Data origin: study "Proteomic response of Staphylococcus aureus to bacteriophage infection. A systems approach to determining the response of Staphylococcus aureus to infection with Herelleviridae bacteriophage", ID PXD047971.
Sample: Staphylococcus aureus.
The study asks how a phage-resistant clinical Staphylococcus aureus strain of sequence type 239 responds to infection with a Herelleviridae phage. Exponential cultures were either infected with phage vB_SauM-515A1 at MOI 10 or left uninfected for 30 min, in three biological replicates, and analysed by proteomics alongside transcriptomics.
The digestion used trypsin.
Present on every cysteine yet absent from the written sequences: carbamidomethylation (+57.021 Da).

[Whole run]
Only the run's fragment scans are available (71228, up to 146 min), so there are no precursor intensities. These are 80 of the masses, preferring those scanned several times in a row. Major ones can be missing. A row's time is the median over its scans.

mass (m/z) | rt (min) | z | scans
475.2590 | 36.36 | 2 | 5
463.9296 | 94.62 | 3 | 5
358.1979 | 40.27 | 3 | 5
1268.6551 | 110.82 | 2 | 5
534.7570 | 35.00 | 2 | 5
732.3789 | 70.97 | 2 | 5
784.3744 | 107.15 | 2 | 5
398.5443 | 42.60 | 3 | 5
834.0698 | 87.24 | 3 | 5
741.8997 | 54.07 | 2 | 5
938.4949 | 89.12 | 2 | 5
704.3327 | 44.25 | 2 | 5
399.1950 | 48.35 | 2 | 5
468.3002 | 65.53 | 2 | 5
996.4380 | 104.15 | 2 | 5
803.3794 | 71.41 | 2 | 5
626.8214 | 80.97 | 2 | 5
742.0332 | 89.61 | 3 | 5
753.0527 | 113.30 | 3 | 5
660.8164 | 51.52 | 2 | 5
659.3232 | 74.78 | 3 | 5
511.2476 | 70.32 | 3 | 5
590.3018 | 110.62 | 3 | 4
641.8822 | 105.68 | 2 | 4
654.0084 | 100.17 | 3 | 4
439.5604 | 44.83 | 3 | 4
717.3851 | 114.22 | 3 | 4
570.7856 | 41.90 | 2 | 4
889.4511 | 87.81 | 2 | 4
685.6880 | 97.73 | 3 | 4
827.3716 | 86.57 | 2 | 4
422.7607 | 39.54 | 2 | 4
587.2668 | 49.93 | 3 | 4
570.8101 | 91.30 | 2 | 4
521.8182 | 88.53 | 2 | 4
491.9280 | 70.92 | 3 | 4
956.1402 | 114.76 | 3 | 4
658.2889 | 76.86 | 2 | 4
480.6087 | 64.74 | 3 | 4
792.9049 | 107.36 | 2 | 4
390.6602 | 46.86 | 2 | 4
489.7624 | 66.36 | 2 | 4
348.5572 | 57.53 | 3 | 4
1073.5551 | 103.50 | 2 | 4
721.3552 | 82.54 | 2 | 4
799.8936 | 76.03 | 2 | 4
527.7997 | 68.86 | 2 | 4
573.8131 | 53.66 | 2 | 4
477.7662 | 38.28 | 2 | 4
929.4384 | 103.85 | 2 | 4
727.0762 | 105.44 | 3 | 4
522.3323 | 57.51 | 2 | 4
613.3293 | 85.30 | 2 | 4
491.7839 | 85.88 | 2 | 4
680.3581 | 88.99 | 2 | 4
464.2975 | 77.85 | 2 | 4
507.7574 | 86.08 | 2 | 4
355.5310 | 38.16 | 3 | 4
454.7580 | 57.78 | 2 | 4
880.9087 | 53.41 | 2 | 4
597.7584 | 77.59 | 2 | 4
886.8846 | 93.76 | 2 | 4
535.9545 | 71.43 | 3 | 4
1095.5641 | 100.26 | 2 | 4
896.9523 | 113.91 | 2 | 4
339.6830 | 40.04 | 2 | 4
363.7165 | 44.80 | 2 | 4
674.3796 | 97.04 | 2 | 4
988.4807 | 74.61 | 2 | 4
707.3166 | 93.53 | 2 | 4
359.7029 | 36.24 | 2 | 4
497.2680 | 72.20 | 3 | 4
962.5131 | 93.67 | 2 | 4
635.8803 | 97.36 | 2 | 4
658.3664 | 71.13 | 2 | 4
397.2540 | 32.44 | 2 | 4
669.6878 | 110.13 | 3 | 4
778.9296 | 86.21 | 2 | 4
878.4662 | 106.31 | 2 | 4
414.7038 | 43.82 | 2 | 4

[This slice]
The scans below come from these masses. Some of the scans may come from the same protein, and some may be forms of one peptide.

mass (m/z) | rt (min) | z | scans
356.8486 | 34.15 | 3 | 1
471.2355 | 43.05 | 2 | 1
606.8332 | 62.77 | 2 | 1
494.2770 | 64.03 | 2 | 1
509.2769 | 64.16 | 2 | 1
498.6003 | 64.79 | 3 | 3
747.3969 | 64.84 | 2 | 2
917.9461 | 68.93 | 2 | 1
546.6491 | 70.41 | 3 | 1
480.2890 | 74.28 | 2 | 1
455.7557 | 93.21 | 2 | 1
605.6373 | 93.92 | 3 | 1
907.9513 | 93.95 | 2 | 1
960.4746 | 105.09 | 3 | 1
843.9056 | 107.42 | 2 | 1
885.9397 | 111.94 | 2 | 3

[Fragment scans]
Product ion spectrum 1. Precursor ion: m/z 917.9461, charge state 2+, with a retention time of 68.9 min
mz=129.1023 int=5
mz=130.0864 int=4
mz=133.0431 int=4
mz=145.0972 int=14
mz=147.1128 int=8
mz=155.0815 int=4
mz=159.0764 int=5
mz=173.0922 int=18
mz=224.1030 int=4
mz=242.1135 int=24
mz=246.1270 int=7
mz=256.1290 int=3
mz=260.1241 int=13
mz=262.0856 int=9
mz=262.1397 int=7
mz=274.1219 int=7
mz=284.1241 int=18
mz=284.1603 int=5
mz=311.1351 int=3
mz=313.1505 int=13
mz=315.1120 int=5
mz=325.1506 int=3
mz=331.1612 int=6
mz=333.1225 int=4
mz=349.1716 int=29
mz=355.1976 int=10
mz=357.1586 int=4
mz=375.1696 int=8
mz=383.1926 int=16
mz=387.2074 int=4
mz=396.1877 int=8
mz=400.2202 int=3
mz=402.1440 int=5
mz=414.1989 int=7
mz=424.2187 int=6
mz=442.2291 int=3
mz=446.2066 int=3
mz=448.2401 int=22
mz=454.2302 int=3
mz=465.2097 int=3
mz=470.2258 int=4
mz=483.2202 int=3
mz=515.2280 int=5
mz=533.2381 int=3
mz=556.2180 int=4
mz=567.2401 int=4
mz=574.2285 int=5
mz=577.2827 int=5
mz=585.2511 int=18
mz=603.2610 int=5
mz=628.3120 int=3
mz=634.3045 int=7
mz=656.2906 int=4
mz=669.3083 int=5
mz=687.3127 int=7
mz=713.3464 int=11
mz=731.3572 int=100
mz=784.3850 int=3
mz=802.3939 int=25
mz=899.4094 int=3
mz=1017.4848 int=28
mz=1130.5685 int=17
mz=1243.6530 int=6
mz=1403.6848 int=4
Fragment annotation: 129.10 is y(1)-H2O, 130.09 is y(1)-NH3, 133.04 is Imm-C(cam), 145.10 is a(2), 147.11 is y(1), 155.08 is b(2)-H2O, 159.08 is internal AS, 173.09 is b(2), 242.11 is b(3)-H2O, 246.13 is internal CL-CO, 260.12 is b(3), 262.09 is internal TC, 262.14 is y(2), 274.12 is internal CL, 284.12 is internal PGE, 313.15 is b(4)-H2O, 315.11 is internal ATC-H2O, 331.16 is b(4), 333.12 is internal ATC, 349.17 is y(3), 357.16 is internal TCL-H2O, 375.17 is internal TCL, 383.19 is internal PGEV, 387.21 is internal CLL, 400.22 is internal LTNA, 414.20 is b(5)-H2O, 446.21 is internal ATCL, 448.24 is y(4), 470.23 is internal PGEVS, 574.23 is b(6)-H2O, 577.28 is y(5), 585.25 is internal PGEVSD, 634.30 is y(6), 687.31 is b(7)-H2O, 713.35 is y(7)-H2O, 731.36 is y(7), 784.39 is y(8)-H2O, 802.39 is y(8), 899.41 is y(9)-NH3, 1017.48 is y(10), 1130.57 is y(11), 1243.65 is y(12), 1403.68 is y(13)
Possible peptides:
1) TASATCLLTNAPGEVSDK - almost certain

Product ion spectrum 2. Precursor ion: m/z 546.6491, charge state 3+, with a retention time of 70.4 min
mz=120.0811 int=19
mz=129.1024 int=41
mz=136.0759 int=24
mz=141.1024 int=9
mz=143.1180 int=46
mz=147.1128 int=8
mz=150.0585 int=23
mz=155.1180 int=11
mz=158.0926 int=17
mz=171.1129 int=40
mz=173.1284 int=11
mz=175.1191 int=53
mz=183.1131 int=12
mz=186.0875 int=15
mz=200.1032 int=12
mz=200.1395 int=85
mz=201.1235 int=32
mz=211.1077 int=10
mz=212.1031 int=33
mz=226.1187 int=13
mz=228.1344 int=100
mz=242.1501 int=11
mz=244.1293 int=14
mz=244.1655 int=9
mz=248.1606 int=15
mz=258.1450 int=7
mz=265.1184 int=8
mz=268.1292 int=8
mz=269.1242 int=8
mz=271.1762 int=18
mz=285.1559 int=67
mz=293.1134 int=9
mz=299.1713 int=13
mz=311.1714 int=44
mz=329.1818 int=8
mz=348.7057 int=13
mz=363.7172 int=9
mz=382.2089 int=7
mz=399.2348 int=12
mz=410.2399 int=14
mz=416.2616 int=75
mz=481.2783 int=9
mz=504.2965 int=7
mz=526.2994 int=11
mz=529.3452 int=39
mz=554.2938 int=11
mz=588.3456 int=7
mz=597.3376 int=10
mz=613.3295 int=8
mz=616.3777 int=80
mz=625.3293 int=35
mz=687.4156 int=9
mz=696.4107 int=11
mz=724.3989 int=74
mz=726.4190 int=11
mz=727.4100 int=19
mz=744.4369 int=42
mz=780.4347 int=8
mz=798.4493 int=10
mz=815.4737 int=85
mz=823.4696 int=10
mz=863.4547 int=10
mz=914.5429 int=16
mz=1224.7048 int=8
Fragment annotation: 143.12 is a(2), 158.09 is y(1)-NH3, 171.11 is b(2), 173.13 is internal SL-CO, 175.12 is y(1), 183.11 is internal SL-H2O, 200.10 is internal AQ, 201.12 is internal SL, 212.10 is internal PN, 242.15 is internal LGA, 244.13 is internal DK, 258.15 is a(3), 268.13 is b(3)-H2O, 271.18 is y(2)-NH3, 299.17 is internal VAQ, 311.17 is internal PNV, 329.18 is internal QSL, 363.72 is y(7)-H2O++, 399.23 is y(4)-NH3, 410.24 is internal PNVV, 416.26 is y(4), 481.28 is internal PNVVA, 529.35 is y(5), 597.34 is a(6), 616.38 is y(6), 625.33 is b(6), 724.40 is b(7), 726.42 is y(7)-H2O, 727.41 is y(7)-NH3, 744.44 is y(7), 798.45 is y(8)-NH3, 815.47 is y(8), 823.47 is b(8), 914.54 is y(9), 1224.70 is y(12)
Possible peptides:
1) VADKPNVVAQSLGALR - almost certain

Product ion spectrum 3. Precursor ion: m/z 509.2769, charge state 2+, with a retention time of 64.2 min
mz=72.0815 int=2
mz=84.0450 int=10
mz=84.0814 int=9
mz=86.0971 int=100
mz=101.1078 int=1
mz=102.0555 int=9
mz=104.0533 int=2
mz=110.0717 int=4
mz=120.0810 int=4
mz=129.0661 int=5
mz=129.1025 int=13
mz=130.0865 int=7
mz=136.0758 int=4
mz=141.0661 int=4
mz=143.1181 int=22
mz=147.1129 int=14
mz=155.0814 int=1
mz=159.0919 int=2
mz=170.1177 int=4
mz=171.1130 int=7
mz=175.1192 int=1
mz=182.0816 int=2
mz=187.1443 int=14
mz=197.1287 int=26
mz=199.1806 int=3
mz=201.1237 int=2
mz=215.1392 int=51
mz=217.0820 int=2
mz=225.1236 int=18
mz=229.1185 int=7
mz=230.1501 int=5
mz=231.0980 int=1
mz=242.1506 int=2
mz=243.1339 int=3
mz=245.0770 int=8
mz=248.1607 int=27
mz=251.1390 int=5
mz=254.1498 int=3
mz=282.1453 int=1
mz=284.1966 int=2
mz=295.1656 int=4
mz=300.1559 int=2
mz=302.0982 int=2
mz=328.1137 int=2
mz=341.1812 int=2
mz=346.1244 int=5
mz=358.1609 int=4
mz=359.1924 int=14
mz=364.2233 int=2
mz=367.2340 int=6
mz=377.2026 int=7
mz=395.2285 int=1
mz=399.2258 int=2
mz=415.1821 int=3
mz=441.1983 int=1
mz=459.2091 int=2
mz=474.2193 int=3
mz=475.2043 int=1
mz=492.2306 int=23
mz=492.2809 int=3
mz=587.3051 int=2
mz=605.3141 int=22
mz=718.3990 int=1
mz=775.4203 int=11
Fragment annotation: 84.05 is Imm-E-H2O, 84.08 is Imm-K-NH3, 86.10 is Imm-L/I, 101.11 is Imm-K, 102.06 is a(1), 129.10 is y(1)-H2O, 130.09 is y(1)-NH3, 143.12 is internal LG-CO, 147.11 is y(1), 171.11 is internal LG, 201.12 is internal ID-CO, 215.14 is a(2), 217.08 is internal DE-CO, 225.12 is b(2)-H2O, 229.12 is internal ID, 230.15 is y(2)-H2O, 231.10 is internal ET, 243.13 is b(2), 245.08 is internal DE, 248.16 is y(2), 282.15 is b(3)-H2O, 284.20 is internal LGL, 300.16 is b(3), 328.11 is internal DET-H2O, 346.12 is internal DET, 358.16 is internal IDE, 359.19 is y(3)-H2O, 377.20 is y(3), 395.23 is b(4)-H2O, 399.23 is internal GLID, 459.21 is internal IDET, 474.22 is y(4)-H2O, 475.20 is y(4)-NH3, 492.23 is y(4), 587.31 is y(5)-H2O, 605.31 is y(5), 718.40 is y(6), 775.42 is y(7)
Possible peptides:
1) ELGLIDETK - almost certain

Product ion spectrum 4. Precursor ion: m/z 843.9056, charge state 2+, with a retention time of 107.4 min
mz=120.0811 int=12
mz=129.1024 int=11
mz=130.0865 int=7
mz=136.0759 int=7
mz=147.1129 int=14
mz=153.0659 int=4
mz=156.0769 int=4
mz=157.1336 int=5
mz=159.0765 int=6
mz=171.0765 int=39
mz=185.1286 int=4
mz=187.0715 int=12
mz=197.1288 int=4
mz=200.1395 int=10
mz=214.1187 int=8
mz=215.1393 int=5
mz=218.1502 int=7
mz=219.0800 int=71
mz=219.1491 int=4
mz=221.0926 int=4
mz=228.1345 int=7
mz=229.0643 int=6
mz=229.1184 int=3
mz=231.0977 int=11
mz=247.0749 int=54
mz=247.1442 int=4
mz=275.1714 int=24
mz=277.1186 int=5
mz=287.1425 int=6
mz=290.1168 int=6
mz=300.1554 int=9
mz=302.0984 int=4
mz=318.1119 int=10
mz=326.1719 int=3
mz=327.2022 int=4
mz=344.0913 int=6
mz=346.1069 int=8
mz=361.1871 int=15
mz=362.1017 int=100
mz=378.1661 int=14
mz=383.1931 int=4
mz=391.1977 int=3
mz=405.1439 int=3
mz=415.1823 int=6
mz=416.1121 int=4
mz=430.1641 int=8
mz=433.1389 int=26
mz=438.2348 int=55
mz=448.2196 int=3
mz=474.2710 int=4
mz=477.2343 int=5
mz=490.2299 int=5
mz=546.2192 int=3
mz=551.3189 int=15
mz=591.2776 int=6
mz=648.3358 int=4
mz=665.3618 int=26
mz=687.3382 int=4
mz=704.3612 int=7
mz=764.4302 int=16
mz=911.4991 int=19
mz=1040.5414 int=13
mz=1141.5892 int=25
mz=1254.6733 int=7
Fragment annotation: 120.08 is Imm-F, 129.10 is y(1)-H2O, 130.09 is y(1)-NH3, 136.08 is Imm-Y, 147.11 is y(1), 157.13 is internal AL-CO, 159.08 is internal DA-CO, 185.13 is internal AL, 187.07 is internal DA, 197.13 is internal LT-H2O, 200.14 is y(2)-H2O, 214.12 is internal VN, 215.14 is internal LT, 218.15 is y(2), 219.08 is a(2), 219.15 is internal FV-CO, 221.09 is internal YG, 228.13 is internal NI, 229.06 is b(2)-H2O, 231.10 is internal TE, 247.07 is b(2), 247.14 is internal FV, 275.17 is y(3), 277.12 is internal EF, 300.16 is internal DAL, 318.11 is internal MDA, 327.20 is internal VNI, 344.09 is b(3)-H2O, 361.19 is internal FVN, 362.10 is b(3), 378.17 is internal TEF, 391.20 is internal NIY, 405.14 is a(4), 433.14 is b(4), 438.23 is y(4), 448.22 is internal NIYG, 474.27 is internal FVNI, 477.23 is internal TEFV, 490.23 is internal EFVN, 546.22 is b(5), 551.32 is y(5), 648.34 is y(6)-NH3, 665.36 is y(6), 764.43 is y(7), 911.50 is y(8), 1040.54 is y(9), 1141.59 is y(10), 1254.67 is y(11)
Possible peptides:
1) DMDALTEFVNIYGAK - almost certain

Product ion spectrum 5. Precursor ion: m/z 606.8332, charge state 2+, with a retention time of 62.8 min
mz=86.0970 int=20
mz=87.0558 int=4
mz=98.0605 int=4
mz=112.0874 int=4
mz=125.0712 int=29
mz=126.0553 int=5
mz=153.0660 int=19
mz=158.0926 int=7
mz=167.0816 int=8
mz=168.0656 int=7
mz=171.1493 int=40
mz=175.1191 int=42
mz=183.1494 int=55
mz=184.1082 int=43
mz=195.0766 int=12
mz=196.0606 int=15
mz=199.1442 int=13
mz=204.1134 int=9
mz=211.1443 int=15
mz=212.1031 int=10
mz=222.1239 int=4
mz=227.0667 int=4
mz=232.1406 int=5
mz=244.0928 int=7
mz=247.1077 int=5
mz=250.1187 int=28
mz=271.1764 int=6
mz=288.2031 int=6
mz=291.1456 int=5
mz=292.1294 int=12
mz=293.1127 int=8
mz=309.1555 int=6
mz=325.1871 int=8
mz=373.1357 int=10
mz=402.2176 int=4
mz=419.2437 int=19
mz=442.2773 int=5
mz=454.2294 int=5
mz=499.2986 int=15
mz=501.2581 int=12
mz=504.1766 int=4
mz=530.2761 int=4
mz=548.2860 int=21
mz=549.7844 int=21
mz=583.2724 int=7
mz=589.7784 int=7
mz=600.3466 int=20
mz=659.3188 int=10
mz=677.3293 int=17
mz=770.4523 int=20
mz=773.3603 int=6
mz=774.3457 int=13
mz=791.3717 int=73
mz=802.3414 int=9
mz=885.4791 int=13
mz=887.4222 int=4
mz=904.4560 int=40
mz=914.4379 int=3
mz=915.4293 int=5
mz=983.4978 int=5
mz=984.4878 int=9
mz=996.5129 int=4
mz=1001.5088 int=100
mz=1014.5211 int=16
Fragment annotation: 86.10 is Imm-L/I, 112.09 is Imm-R-NH3, 158.09 is y(1)-NH3, 171.15 is a(2), 175.12 is y(1), 199.14 is b(2), 232.14 is y(2), 325.19 is internal GPIG, 442.28 is y(4), 499.30 is y(5), 600.35 is y(6), 770.45 is y(8), 885.48 is y(9), 996.51 is y(10)-H2O, 1014.52 is y(10)
Possible peptides:
1) VVEDGLTGPIGR - almost certain
Another precursor seems to contribute: NPPINEEMLR, 2+, precursor 606.81. Ions: 212.10 is b(2), 288.20 is y(2), 309.16 is b(3), 419.24 is y(3), 548.29 is y(4), 677.33 is y(5), 791.37 is y(6), 904.46 is y(7), 1001.51 is y(8)

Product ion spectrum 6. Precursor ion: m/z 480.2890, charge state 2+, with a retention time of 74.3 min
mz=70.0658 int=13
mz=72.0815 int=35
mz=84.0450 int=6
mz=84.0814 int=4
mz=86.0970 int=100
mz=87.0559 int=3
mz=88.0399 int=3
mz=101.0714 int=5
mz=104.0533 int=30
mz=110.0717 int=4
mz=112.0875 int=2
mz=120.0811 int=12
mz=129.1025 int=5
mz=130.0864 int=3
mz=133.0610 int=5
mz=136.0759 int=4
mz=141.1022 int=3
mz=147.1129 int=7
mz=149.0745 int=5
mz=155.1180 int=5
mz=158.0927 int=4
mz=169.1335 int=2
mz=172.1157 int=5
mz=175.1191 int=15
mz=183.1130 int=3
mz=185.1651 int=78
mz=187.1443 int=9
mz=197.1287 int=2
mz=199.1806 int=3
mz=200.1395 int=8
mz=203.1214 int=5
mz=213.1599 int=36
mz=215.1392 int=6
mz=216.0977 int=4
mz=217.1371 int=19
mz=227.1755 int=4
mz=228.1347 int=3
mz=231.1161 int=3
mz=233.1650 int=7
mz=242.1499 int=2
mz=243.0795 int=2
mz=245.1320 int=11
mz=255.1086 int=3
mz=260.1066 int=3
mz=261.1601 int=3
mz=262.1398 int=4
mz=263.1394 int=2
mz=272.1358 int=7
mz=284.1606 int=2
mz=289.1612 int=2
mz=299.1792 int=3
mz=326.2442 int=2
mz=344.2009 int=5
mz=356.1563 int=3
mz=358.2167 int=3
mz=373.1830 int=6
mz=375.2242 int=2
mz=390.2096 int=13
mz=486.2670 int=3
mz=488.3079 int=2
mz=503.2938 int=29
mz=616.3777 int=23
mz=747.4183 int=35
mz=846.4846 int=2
Fragment annotation: 72.08 is Imm-V, 86.10 is Imm-L/I, 87.06 is Imm-N, 104.05 is Imm-M, 112.09 is Imm-R-NH3, 158.09 is y(1)-NH3, 175.12 is y(1), 185.17 is a(2), 187.14 is internal LT-CO, 197.13 is internal LT-H2O, 199.18 is internal LL-CO, 203.12 is internal VM-CO, 213.16 is b(2), 215.14 is internal LT, 216.10 is internal TN, 217.14 is internal ML-CO, 227.18 is internal LL, 231.12 is internal VM, 245.13 is internal ML, 272.14 is y(2)-NH3, 289.16 is y(2), 344.20 is b(3), 358.22 is internal MLL, 373.18 is y(3)-NH3, 390.21 is y(3), 486.27 is y(4)-NH3, 503.29 is y(4), 616.38 is y(5), 747.42 is y(6), 846.48 is y(7)
Possible peptides:
1) LVMLLTNR - almost certain

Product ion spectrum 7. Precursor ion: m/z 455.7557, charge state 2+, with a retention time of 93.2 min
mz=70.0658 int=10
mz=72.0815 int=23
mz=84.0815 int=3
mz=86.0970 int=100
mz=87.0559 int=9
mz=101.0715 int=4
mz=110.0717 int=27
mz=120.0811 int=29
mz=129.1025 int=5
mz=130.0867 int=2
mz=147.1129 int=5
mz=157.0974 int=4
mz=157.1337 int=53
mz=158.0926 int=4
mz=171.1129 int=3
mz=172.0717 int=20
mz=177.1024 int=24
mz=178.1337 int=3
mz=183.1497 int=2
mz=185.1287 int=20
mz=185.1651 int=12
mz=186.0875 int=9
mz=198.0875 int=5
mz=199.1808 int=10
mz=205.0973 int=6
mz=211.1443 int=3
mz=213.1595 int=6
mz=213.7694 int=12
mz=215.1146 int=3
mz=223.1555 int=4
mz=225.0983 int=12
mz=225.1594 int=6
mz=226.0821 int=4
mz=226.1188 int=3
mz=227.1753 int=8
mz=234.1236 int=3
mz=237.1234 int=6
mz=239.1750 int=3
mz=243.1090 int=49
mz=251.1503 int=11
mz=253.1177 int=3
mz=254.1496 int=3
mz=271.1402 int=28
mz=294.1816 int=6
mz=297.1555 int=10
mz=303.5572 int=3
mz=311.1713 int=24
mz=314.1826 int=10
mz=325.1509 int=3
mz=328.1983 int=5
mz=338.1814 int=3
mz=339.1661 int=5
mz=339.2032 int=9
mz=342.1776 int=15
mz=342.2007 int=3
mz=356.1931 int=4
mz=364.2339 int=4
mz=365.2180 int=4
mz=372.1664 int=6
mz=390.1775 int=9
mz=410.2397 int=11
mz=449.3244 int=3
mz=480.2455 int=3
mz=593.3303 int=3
Fragment annotation: 84.08 is Imm-K-NH3, 86.10 is Imm-L/I, 120.08 is Imm-F, 129.10 is y(1)-H2O, 130.09 is y(1)-NH3, 147.11 is y(1), 177.10 is a(2), 205.10 is b(2), 294.18 is y(2), 342.20 is internal LLD, 365.22 is y(3), 480.25 is y(4), 593.33 is y(5)
Possible peptides:
1) GFLLDAFK - highly likely

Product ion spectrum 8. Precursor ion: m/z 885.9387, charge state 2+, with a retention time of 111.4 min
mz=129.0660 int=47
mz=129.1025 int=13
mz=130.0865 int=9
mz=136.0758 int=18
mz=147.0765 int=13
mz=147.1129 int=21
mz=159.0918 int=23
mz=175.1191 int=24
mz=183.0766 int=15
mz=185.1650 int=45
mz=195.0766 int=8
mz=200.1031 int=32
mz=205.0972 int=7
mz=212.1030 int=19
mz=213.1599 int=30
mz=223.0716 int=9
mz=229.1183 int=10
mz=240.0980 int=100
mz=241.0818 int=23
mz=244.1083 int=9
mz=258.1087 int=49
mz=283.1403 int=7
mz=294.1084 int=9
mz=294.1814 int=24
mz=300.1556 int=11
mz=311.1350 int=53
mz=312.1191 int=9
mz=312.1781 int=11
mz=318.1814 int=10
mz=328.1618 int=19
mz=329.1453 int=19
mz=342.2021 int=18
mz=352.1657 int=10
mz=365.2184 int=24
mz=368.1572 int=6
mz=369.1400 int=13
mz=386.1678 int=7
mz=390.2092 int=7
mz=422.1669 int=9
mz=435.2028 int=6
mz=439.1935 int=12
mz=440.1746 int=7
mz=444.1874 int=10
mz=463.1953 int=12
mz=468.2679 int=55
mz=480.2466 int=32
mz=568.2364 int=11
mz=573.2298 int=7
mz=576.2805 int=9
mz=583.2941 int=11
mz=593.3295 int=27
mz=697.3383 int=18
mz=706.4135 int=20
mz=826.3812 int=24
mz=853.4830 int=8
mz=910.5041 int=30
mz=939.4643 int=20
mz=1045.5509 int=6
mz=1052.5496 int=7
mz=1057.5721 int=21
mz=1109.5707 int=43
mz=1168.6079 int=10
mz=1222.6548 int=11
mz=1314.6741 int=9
Against scan 7, this peptide measures about 860.37 Da heavier. Recurring here: that scan's y(1), y(2), y(3), y(4) and y(5).
Fragment annotation: 129.10 is y(1)-H2O, 130.09 is y(1)-NH3, 147.11 is y(1), 200.10 is internal QA, 205.10 is internal FG, 229.12 is internal LD, 240.10 is b(2)-H2O, 241.08 is b(2)-NH3, 258.11 is b(2), 294.18 is y(2), 300.16 is internal LDA, 311.14 is b(3)-H2O, 312.12 is b(3)-NH3, 318.18 is internal GFL, 328.16 is internal QAQ, 329.15 is b(3), 342.20 is internal LLD, 352.17 is internal FGF, 365.22 is y(3), 368.16 is internal QEQ-H2O, 386.17 is internal QEQ, 439.19 is b(4)-H2O, 440.17 is b(4)-NH3, 480.25 is y(4), 568.24 is b(5)-H2O, 593.33 is y(5), 706.41 is y(6), 853.48 is y(7), 910.50 is y(8), 1057.57 is y(9), 1168.61 is y(10)-NH3, 1314.67 is y(11)
Possible peptides:
1) EQAQEQFGFLLDAFK - almost certain

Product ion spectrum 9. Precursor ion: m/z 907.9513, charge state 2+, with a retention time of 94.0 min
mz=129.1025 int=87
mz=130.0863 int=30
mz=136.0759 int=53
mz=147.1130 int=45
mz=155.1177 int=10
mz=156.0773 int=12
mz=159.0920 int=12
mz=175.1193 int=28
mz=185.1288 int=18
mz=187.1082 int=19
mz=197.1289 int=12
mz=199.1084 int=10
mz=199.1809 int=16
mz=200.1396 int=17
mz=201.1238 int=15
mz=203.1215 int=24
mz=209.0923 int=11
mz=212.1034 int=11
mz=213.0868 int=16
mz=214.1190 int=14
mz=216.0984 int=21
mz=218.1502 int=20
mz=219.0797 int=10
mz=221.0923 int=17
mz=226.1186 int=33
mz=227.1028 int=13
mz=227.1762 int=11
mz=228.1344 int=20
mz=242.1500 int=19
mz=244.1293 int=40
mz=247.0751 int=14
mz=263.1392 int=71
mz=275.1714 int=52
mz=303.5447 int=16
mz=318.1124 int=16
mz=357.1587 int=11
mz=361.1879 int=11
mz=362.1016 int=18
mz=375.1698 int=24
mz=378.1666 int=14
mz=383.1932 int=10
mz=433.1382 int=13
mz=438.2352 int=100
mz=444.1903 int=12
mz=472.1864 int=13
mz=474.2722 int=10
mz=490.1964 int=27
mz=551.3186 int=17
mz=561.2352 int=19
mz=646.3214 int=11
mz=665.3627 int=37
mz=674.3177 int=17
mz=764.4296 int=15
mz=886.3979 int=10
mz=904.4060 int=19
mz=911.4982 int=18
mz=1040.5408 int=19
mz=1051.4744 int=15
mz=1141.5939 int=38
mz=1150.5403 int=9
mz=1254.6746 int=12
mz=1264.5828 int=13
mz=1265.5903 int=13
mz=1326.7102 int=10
Compared with scan 4, the neutral mass is about 128.09 Da heavier. Shared peaks include scan 4's y(4), y(5), y(6), y(7), y(8), y(9), y(10) and y(11). Moved by the same mass: that scan's b(2) to 375.17 (b(3) here), b(3) to 490.20 (b(4) here), b(4) to 561.24 (b(5) here), b(5) to 674.32 (b(6) here).
Fragment annotation: 129.10 is y(1)-H2O, 130.09 is y(1)-NH3, 136.08 is Imm-Y, 147.11 is y(1), 185.13 is internal AL, 200.14 is y(2)-H2O, 201.12 is y(2)-NH3, 214.12 is internal VN, 218.15 is y(2), 219.08 is internal DM-CO, 221.09 is internal YG, 226.12 is b(2)-H2O, 227.10 is b(2)-NH3, 228.13 is internal NI, 244.13 is b(2), 247.08 is internal DM, 275.17 is y(3), 318.11 is internal MDA, 357.16 is b(3)-H2O, 361.19 is internal FVN, 362.10 is internal DMD, 375.17 is b(3), 378.17 is internal TEF, 433.14 is internal DMDA, 438.24 is y(4), 444.19 is b(8)-NH3++, 472.19 is b(4)-H2O, 474.27 is internal FVNI, 490.20 is b(4), 551.32 is y(5), 561.24 is b(5), 646.32 is a(6), 665.36 is y(6), 674.32 is b(6), 764.43 is y(7), 886.40 is b(8)-H2O, 904.41 is b(8), 911.50 is y(8), 1040.54 is y(9), 1051.47 is b(9), 1141.59 is y(10), 1150.54 is b(10), 1254.67 is y(11), 1264.58 is b(11), 1265.59 is b(11) 13C
Possible peptides:
1) KDMDALTEFVNIYGAK - almost certain

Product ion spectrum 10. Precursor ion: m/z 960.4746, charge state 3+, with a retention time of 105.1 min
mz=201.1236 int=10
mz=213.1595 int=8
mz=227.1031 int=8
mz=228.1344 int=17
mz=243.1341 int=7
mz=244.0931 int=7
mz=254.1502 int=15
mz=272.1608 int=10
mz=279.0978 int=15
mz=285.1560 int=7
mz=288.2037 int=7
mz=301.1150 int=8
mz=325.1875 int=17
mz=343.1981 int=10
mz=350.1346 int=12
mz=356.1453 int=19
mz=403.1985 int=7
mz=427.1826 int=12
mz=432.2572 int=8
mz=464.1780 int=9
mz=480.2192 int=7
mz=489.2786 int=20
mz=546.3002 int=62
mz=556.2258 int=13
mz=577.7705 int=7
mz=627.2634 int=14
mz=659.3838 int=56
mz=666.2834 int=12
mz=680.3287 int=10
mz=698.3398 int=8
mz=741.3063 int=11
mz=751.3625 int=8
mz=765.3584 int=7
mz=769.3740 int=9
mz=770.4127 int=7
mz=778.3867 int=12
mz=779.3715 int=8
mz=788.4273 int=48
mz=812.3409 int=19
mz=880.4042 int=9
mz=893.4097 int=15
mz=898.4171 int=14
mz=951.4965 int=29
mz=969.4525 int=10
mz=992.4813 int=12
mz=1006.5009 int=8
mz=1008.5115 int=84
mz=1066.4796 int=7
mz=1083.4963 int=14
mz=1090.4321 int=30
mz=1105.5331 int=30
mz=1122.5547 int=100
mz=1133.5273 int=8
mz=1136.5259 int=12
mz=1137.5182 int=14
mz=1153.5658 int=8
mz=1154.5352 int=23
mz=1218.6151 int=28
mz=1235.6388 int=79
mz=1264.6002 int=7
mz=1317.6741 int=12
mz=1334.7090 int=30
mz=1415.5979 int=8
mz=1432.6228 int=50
Fragment annotation: 201.12 is internal SI, 213.16 is internal IV, 227.10 is internal PE, 228.13 is internal LN, 243.13 is internal EL, 254.15 is b(3)-H2O, 272.16 is b(3), 279.10 is internal YD, 285.16 is internal LNG, 288.20 is y(2), 325.19 is b(4)-H2O, 343.20 is b(4), 350.13 is internal AYD, 356.15 is internal PEE, 427.18 is internal APEE, 432.26 is y(4), 464.18 is internal NAYD, 489.28 is y(5), 546.30 is y(6), 556.23 is internal PEEAE, 627.26 is internal PEEAEA, 659.38 is y(7), 680.33 is b(7)-H2O, 698.34 is b(7), 751.36 is b(8)-H2O, 769.37 is b(8), 770.41 is y(8)-H2O, 788.43 is y(8), 880.40 is b(9)-H2O, 898.42 is b(9), 951.50 is y(9), 969.45 is b(10), 1008.51 is y(10), 1066.48 is b(11)-NH3, 1083.50 is b(11), 1105.53 is y(11)-NH3, 1122.55 is y(11), 1136.53 is b(12)-H2O, 1154.54 is b(12), 1218.62 is y(12)-NH3, 1235.64 is y(12), 1317.67 is y(13)-NH3, 1334.71 is y(13), 1415.60 is b(14)-NH3, 1432.62 is b(14)
Possible peptides:
1) LGTAPEEAEANAYDIVLNGYELGGGSIR - almost certain

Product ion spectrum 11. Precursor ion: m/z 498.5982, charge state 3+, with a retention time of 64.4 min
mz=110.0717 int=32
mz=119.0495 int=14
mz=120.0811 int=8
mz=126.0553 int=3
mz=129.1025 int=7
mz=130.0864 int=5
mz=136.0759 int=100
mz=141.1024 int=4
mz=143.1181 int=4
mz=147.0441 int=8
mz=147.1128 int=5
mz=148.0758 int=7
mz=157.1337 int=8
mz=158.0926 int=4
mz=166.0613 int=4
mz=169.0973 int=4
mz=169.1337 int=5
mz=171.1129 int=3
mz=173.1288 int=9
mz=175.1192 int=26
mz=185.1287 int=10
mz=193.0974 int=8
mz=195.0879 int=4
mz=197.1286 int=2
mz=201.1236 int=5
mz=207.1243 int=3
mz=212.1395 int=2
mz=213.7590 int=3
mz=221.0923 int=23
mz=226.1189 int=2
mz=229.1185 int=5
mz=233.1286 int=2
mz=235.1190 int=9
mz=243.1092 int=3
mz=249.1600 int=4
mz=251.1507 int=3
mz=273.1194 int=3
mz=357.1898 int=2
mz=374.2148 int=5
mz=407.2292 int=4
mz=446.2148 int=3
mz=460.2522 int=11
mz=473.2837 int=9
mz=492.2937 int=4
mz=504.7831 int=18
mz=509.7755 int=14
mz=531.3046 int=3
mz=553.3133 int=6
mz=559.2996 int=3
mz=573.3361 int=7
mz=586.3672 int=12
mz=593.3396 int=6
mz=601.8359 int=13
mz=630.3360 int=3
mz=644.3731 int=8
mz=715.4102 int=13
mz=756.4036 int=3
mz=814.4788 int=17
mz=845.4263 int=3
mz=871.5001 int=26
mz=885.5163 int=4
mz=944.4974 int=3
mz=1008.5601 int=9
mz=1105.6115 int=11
Fragment annotation: 110.07 is Imm-H, 136.08 is Imm-Y, 141.10 is internal AP-CO, 143.12 is internal GI-CO, 157.13 is internal IA-CO, 158.09 is y(1)-NH3, 169.10 is internal AP, 171.11 is internal GI, 175.12 is y(1), 185.13 is internal IA, 193.10 is a(2), 195.09 is internal HG, 201.12 is internal LD-CO, 207.12 is internal PH-CO, 221.09 is b(2), 226.12 is internal GAP, 229.12 is internal LD, 235.12 is internal PH, 273.12 is y(2)-NH3, 446.21 is internal PPHGG, 460.25 is y(4), 504.78 is y(10)++, 553.31 is y(11)++, 559.30 is internal PPHGGI, 573.34 is y(5), 601.84 is y(12)++, 644.37 is y(6), 814.48 is y(8), 871.50 is y(9), 1008.56 is y(10), 1105.61 is y(11)
Possible peptides:
1) YGAPPHGGIALGLDR - almost certain

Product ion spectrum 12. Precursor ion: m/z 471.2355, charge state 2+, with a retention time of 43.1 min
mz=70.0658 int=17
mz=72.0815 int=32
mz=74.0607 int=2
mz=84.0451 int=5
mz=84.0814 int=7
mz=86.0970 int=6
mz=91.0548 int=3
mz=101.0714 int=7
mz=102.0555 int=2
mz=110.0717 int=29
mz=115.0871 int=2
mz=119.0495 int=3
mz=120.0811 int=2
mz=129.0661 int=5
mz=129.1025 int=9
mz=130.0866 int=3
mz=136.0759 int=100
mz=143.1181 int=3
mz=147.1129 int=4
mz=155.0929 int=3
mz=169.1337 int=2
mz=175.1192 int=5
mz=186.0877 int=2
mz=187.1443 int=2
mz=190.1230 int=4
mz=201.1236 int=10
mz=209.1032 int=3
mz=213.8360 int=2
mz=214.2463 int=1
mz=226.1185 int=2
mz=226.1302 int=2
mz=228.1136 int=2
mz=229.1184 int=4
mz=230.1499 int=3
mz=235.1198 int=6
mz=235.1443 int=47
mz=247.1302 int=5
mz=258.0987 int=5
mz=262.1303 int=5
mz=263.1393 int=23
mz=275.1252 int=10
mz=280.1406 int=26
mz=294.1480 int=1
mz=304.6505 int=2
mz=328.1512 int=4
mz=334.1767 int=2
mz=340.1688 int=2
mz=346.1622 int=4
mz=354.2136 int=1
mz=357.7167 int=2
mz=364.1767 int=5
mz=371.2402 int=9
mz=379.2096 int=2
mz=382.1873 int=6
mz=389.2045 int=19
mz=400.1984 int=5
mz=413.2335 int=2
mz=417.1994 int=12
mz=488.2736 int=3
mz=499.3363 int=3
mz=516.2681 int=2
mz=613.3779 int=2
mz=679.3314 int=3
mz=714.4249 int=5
Fragment annotation: none made
Possible peptides: unidentified

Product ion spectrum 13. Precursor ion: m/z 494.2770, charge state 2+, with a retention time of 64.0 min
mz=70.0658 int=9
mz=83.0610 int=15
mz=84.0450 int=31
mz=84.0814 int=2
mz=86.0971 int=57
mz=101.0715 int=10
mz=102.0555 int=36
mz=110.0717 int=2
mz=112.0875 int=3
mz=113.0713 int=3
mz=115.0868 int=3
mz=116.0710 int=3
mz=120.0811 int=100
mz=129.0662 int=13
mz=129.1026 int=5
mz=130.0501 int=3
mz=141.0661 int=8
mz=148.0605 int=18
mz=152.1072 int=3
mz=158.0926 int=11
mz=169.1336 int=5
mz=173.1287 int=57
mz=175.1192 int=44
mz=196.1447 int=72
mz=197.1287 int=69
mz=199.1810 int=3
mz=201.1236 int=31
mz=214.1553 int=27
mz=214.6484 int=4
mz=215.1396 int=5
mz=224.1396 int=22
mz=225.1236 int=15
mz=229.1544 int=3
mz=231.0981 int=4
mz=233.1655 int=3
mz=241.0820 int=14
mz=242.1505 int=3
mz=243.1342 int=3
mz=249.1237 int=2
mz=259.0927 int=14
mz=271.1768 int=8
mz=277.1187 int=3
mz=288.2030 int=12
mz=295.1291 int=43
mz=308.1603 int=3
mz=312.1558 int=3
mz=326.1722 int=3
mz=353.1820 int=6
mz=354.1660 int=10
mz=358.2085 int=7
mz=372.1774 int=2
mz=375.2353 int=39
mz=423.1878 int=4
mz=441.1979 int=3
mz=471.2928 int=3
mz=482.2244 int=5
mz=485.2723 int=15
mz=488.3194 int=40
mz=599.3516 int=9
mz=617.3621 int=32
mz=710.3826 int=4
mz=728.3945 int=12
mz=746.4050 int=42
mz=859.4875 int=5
Fragment annotation: 84.05 is Imm-E-H2O, 86.10 is Imm-L/I, 101.07 is a(1), 102.06 is Imm-E, 112.09 is Imm-R-NH3, 158.09 is y(1)-NH3, 173.13 is internal LS-CO, 175.12 is y(1), 201.12 is internal LS, 214.16 is a(2), 215.14 is internal LE-CO, 224.14 is b(2)-H2O, 225.12 is b(2)-NH3, 231.10 is internal EE-CO, 241.08 is internal EE-H2O, 242.15 is b(2), 243.13 is internal LE, 259.09 is internal EE, 271.18 is y(2)-NH3, 288.20 is y(2), 353.18 is b(3)-H2O, 354.17 is b(3)-NH3, 358.21 is y(3)-NH3, 372.18 is internal LEE, 375.24 is y(3), 471.29 is y(4)-NH3, 482.22 is b(4)-H2O, 485.27 is precursor-H2O++, 488.32 is y(4), 599.35 is y(5)-H2O, 617.36 is y(5), 728.39 is y(6)-H2O, 746.41 is y(6), 859.49 is y(7)
Possible peptides:
1) QLEELSLR - almost certain

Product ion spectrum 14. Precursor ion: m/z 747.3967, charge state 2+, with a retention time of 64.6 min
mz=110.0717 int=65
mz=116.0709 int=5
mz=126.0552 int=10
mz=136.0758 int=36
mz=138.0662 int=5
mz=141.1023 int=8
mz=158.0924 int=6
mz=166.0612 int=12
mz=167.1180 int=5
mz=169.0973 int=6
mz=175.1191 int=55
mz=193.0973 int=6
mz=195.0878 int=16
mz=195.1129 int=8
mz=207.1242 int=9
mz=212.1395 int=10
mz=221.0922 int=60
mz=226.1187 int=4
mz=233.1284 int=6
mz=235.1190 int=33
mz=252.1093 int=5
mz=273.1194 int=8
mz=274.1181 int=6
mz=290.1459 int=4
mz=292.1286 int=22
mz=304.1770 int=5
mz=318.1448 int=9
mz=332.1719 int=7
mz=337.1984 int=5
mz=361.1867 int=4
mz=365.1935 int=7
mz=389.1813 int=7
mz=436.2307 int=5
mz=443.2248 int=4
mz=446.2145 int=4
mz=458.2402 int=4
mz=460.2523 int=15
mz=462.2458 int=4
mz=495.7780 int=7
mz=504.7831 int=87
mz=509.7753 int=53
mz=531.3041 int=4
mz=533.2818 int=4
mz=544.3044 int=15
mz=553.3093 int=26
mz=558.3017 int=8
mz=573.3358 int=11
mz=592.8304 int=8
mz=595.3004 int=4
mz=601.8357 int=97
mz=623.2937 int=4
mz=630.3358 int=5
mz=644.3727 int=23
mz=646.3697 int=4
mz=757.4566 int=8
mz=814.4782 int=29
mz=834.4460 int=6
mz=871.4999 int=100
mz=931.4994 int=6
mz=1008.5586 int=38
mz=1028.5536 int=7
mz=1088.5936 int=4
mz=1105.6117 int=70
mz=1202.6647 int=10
The same neutral mass as scan 11, in a different charge state and at about the same time. Shared peaks include that scan's y(6), y(8), y(9), y(10), y(10)++, y(11), y(11)++ and y(12)++.
Fragment annotation: 110.07 is Imm-H, 136.08 is Imm-Y, 141.10 is internal AP-CO, 158.09 is y(1)-NH3, 167.12 is internal PP-CO, 169.10 is internal AP, 175.12 is y(1), 193.10 is a(2), 195.09 is internal HG, 195.11 is internal PP, 207.12 is internal PH-CO, 221.09 is b(2), 226.12 is internal GAP, 235.12 is internal PH, 252.11 is internal HGG, 273.12 is y(2)-NH3, 274.12 is b(3)-H2O, 290.15 is y(2), 292.13 is b(3), 332.17 is internal PPH, 361.19 is a(4), 365.19 is internal HGGI, 389.18 is b(4), 443.22 is y(4)-NH3, 446.21 is internal PPHGG, 460.25 is y(4), 462.25 is internal PHGGI, 495.78 is y(10)-H2O++, 504.78 is y(10)++, 533.28 is internal PHGGIA, 544.30 is y(11)-H2O++, 553.31 is y(11)++, 573.34 is y(5), 592.83 is y(12)-H2O++, 595.30 is a(6), 601.84 is y(12)++, 623.29 is b(6), 644.37 is y(6), 757.46 is y(7), 814.48 is y(8), 871.50 is y(9), 1008.56 is y(10), 1088.59 is y(11)-NH3, 1105.61 is y(11), 1202.66 is y(12)
Possible peptides:
1) YGAPPHGGIALGLDR - almost certain

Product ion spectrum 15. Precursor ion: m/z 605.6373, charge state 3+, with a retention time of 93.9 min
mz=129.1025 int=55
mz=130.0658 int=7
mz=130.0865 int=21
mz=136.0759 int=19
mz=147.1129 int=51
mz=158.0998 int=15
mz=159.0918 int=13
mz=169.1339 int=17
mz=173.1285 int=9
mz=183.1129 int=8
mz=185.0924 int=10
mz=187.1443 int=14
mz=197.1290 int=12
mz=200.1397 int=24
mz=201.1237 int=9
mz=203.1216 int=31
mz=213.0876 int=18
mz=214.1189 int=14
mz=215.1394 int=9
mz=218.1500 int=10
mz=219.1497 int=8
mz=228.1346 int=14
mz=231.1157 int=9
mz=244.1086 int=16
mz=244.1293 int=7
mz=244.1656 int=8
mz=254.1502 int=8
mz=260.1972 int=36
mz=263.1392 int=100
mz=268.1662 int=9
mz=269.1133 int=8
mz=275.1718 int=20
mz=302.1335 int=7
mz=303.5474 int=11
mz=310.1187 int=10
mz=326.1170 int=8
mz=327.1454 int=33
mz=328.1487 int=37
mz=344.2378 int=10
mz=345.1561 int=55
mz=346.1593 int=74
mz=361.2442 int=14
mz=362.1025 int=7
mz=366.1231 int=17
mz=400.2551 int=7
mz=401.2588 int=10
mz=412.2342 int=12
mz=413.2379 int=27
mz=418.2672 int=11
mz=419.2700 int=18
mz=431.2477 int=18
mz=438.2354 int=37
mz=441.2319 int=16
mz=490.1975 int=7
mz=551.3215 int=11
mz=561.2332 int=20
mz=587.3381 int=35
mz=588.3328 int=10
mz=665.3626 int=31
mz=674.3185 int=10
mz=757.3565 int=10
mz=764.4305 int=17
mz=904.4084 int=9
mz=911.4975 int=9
Same neutral mass as scan 9, in a different charge state and at about the same time. Shared peaks include that scan's y(1), y(2), y(3), y(4), y(5), y(6), y(7) and y(8).
Fragment annotation: 129.10 is y(1)-H2O, 130.09 is y(1)-NH3, 136.08 is Imm-Y, 147.11 is y(1), 200.14 is y(2)-H2O, 201.12 is y(2)-NH3, 218.15 is y(2), 244.13 is b(2), 275.17 is y(3), 362.10 is internal DMD, 438.24 is y(4), 490.20 is b(4), 551.32 is y(5), 561.23 is b(5), 665.36 is y(6), 674.32 is b(6), 757.36 is b(7)-H2O, 764.43 is y(7), 904.41 is b(8), 911.50 is y(8)
Possible peptides:
1) KDMDALTEFVNIYGAK - almost certain

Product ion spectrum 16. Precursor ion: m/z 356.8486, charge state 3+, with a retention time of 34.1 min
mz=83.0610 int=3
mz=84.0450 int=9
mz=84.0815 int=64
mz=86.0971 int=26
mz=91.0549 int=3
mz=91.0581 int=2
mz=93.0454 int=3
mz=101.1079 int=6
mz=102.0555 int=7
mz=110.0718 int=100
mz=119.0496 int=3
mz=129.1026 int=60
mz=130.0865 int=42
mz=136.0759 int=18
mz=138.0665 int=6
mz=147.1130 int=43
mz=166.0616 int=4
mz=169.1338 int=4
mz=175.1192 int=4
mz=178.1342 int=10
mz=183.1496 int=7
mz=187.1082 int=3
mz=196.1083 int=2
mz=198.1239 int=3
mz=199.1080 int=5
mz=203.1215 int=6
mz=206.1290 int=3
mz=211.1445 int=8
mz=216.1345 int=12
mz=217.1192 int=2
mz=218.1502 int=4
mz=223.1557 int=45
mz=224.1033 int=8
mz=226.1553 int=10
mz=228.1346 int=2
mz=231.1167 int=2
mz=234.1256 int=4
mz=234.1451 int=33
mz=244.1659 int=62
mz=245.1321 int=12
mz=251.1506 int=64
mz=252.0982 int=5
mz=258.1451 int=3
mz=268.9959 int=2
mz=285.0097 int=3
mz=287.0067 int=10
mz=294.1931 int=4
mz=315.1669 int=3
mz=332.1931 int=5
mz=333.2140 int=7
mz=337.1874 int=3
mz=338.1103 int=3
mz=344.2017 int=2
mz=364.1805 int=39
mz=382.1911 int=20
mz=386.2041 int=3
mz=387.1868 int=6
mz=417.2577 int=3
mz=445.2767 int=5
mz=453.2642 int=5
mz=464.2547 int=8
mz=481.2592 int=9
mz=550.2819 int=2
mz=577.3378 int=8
Fragment annotation: 84.05 is Imm-E-H2O, 84.08 is Imm-K-NH3, 86.10 is Imm-L/I, 101.11 is Imm-K, 102.06 is Imm-E, 110.07 is Imm-H, 129.10 is y(1)-H2O, 130.09 is y(1)-NH3, 147.11 is y(1), 223.16 is a(2), 251.15 is b(2), 258.15 is y(2)-H2O, 315.17 is y(5)-NH3++, 386.20 is y(3)-H2O, 387.19 is y(3)-NH3
Possible peptides:
1) IHDGELQEK - highly likely

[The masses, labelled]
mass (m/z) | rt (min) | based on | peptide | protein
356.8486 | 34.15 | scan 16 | IHDGELQEK | aspS
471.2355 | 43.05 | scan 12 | unknown | -
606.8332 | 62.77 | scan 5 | VVEDGLTGPIGR | aspS
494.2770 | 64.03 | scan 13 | QLEELSLR | aspS
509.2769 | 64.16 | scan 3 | ELGLIDETK | aspS
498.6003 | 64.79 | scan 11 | YGAPPHGGIALGLDR | aspS
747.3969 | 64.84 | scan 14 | YGAPPHGGIALGLDR | aspS
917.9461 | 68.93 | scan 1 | TASATCLLTNAPGEVSDK | aspS
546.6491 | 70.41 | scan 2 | VADKPNVVAQSLGALR | aspS
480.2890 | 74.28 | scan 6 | LVMLLTNR | aspS
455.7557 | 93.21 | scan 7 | GFLLDAFK | aspS
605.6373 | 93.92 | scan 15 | KDMDALTEFVNIYGAK | aspS
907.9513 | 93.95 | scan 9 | KDMDALTEFVNIYGAK | aspS
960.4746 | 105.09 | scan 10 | LGTAPEEAEANAYDIVLNGYELGGGSIR | aspS
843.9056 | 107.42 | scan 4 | DMDALTEFVNIYGAK | aspS
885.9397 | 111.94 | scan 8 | EQAQEQFGFLLDAFK | aspS

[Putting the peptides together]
- Scans 1, 2, 3, 4, 5, 6, 7, 8, 9, 10, 11, 13, 14, 15 and 16: 13 peptides of Aspartate--tRNA ligase (aspS, P67014). These scans cover residues 339-354, 361-372, 397-412, 418-426, 465-501, 511-548 and 560-585 of its 588 residues.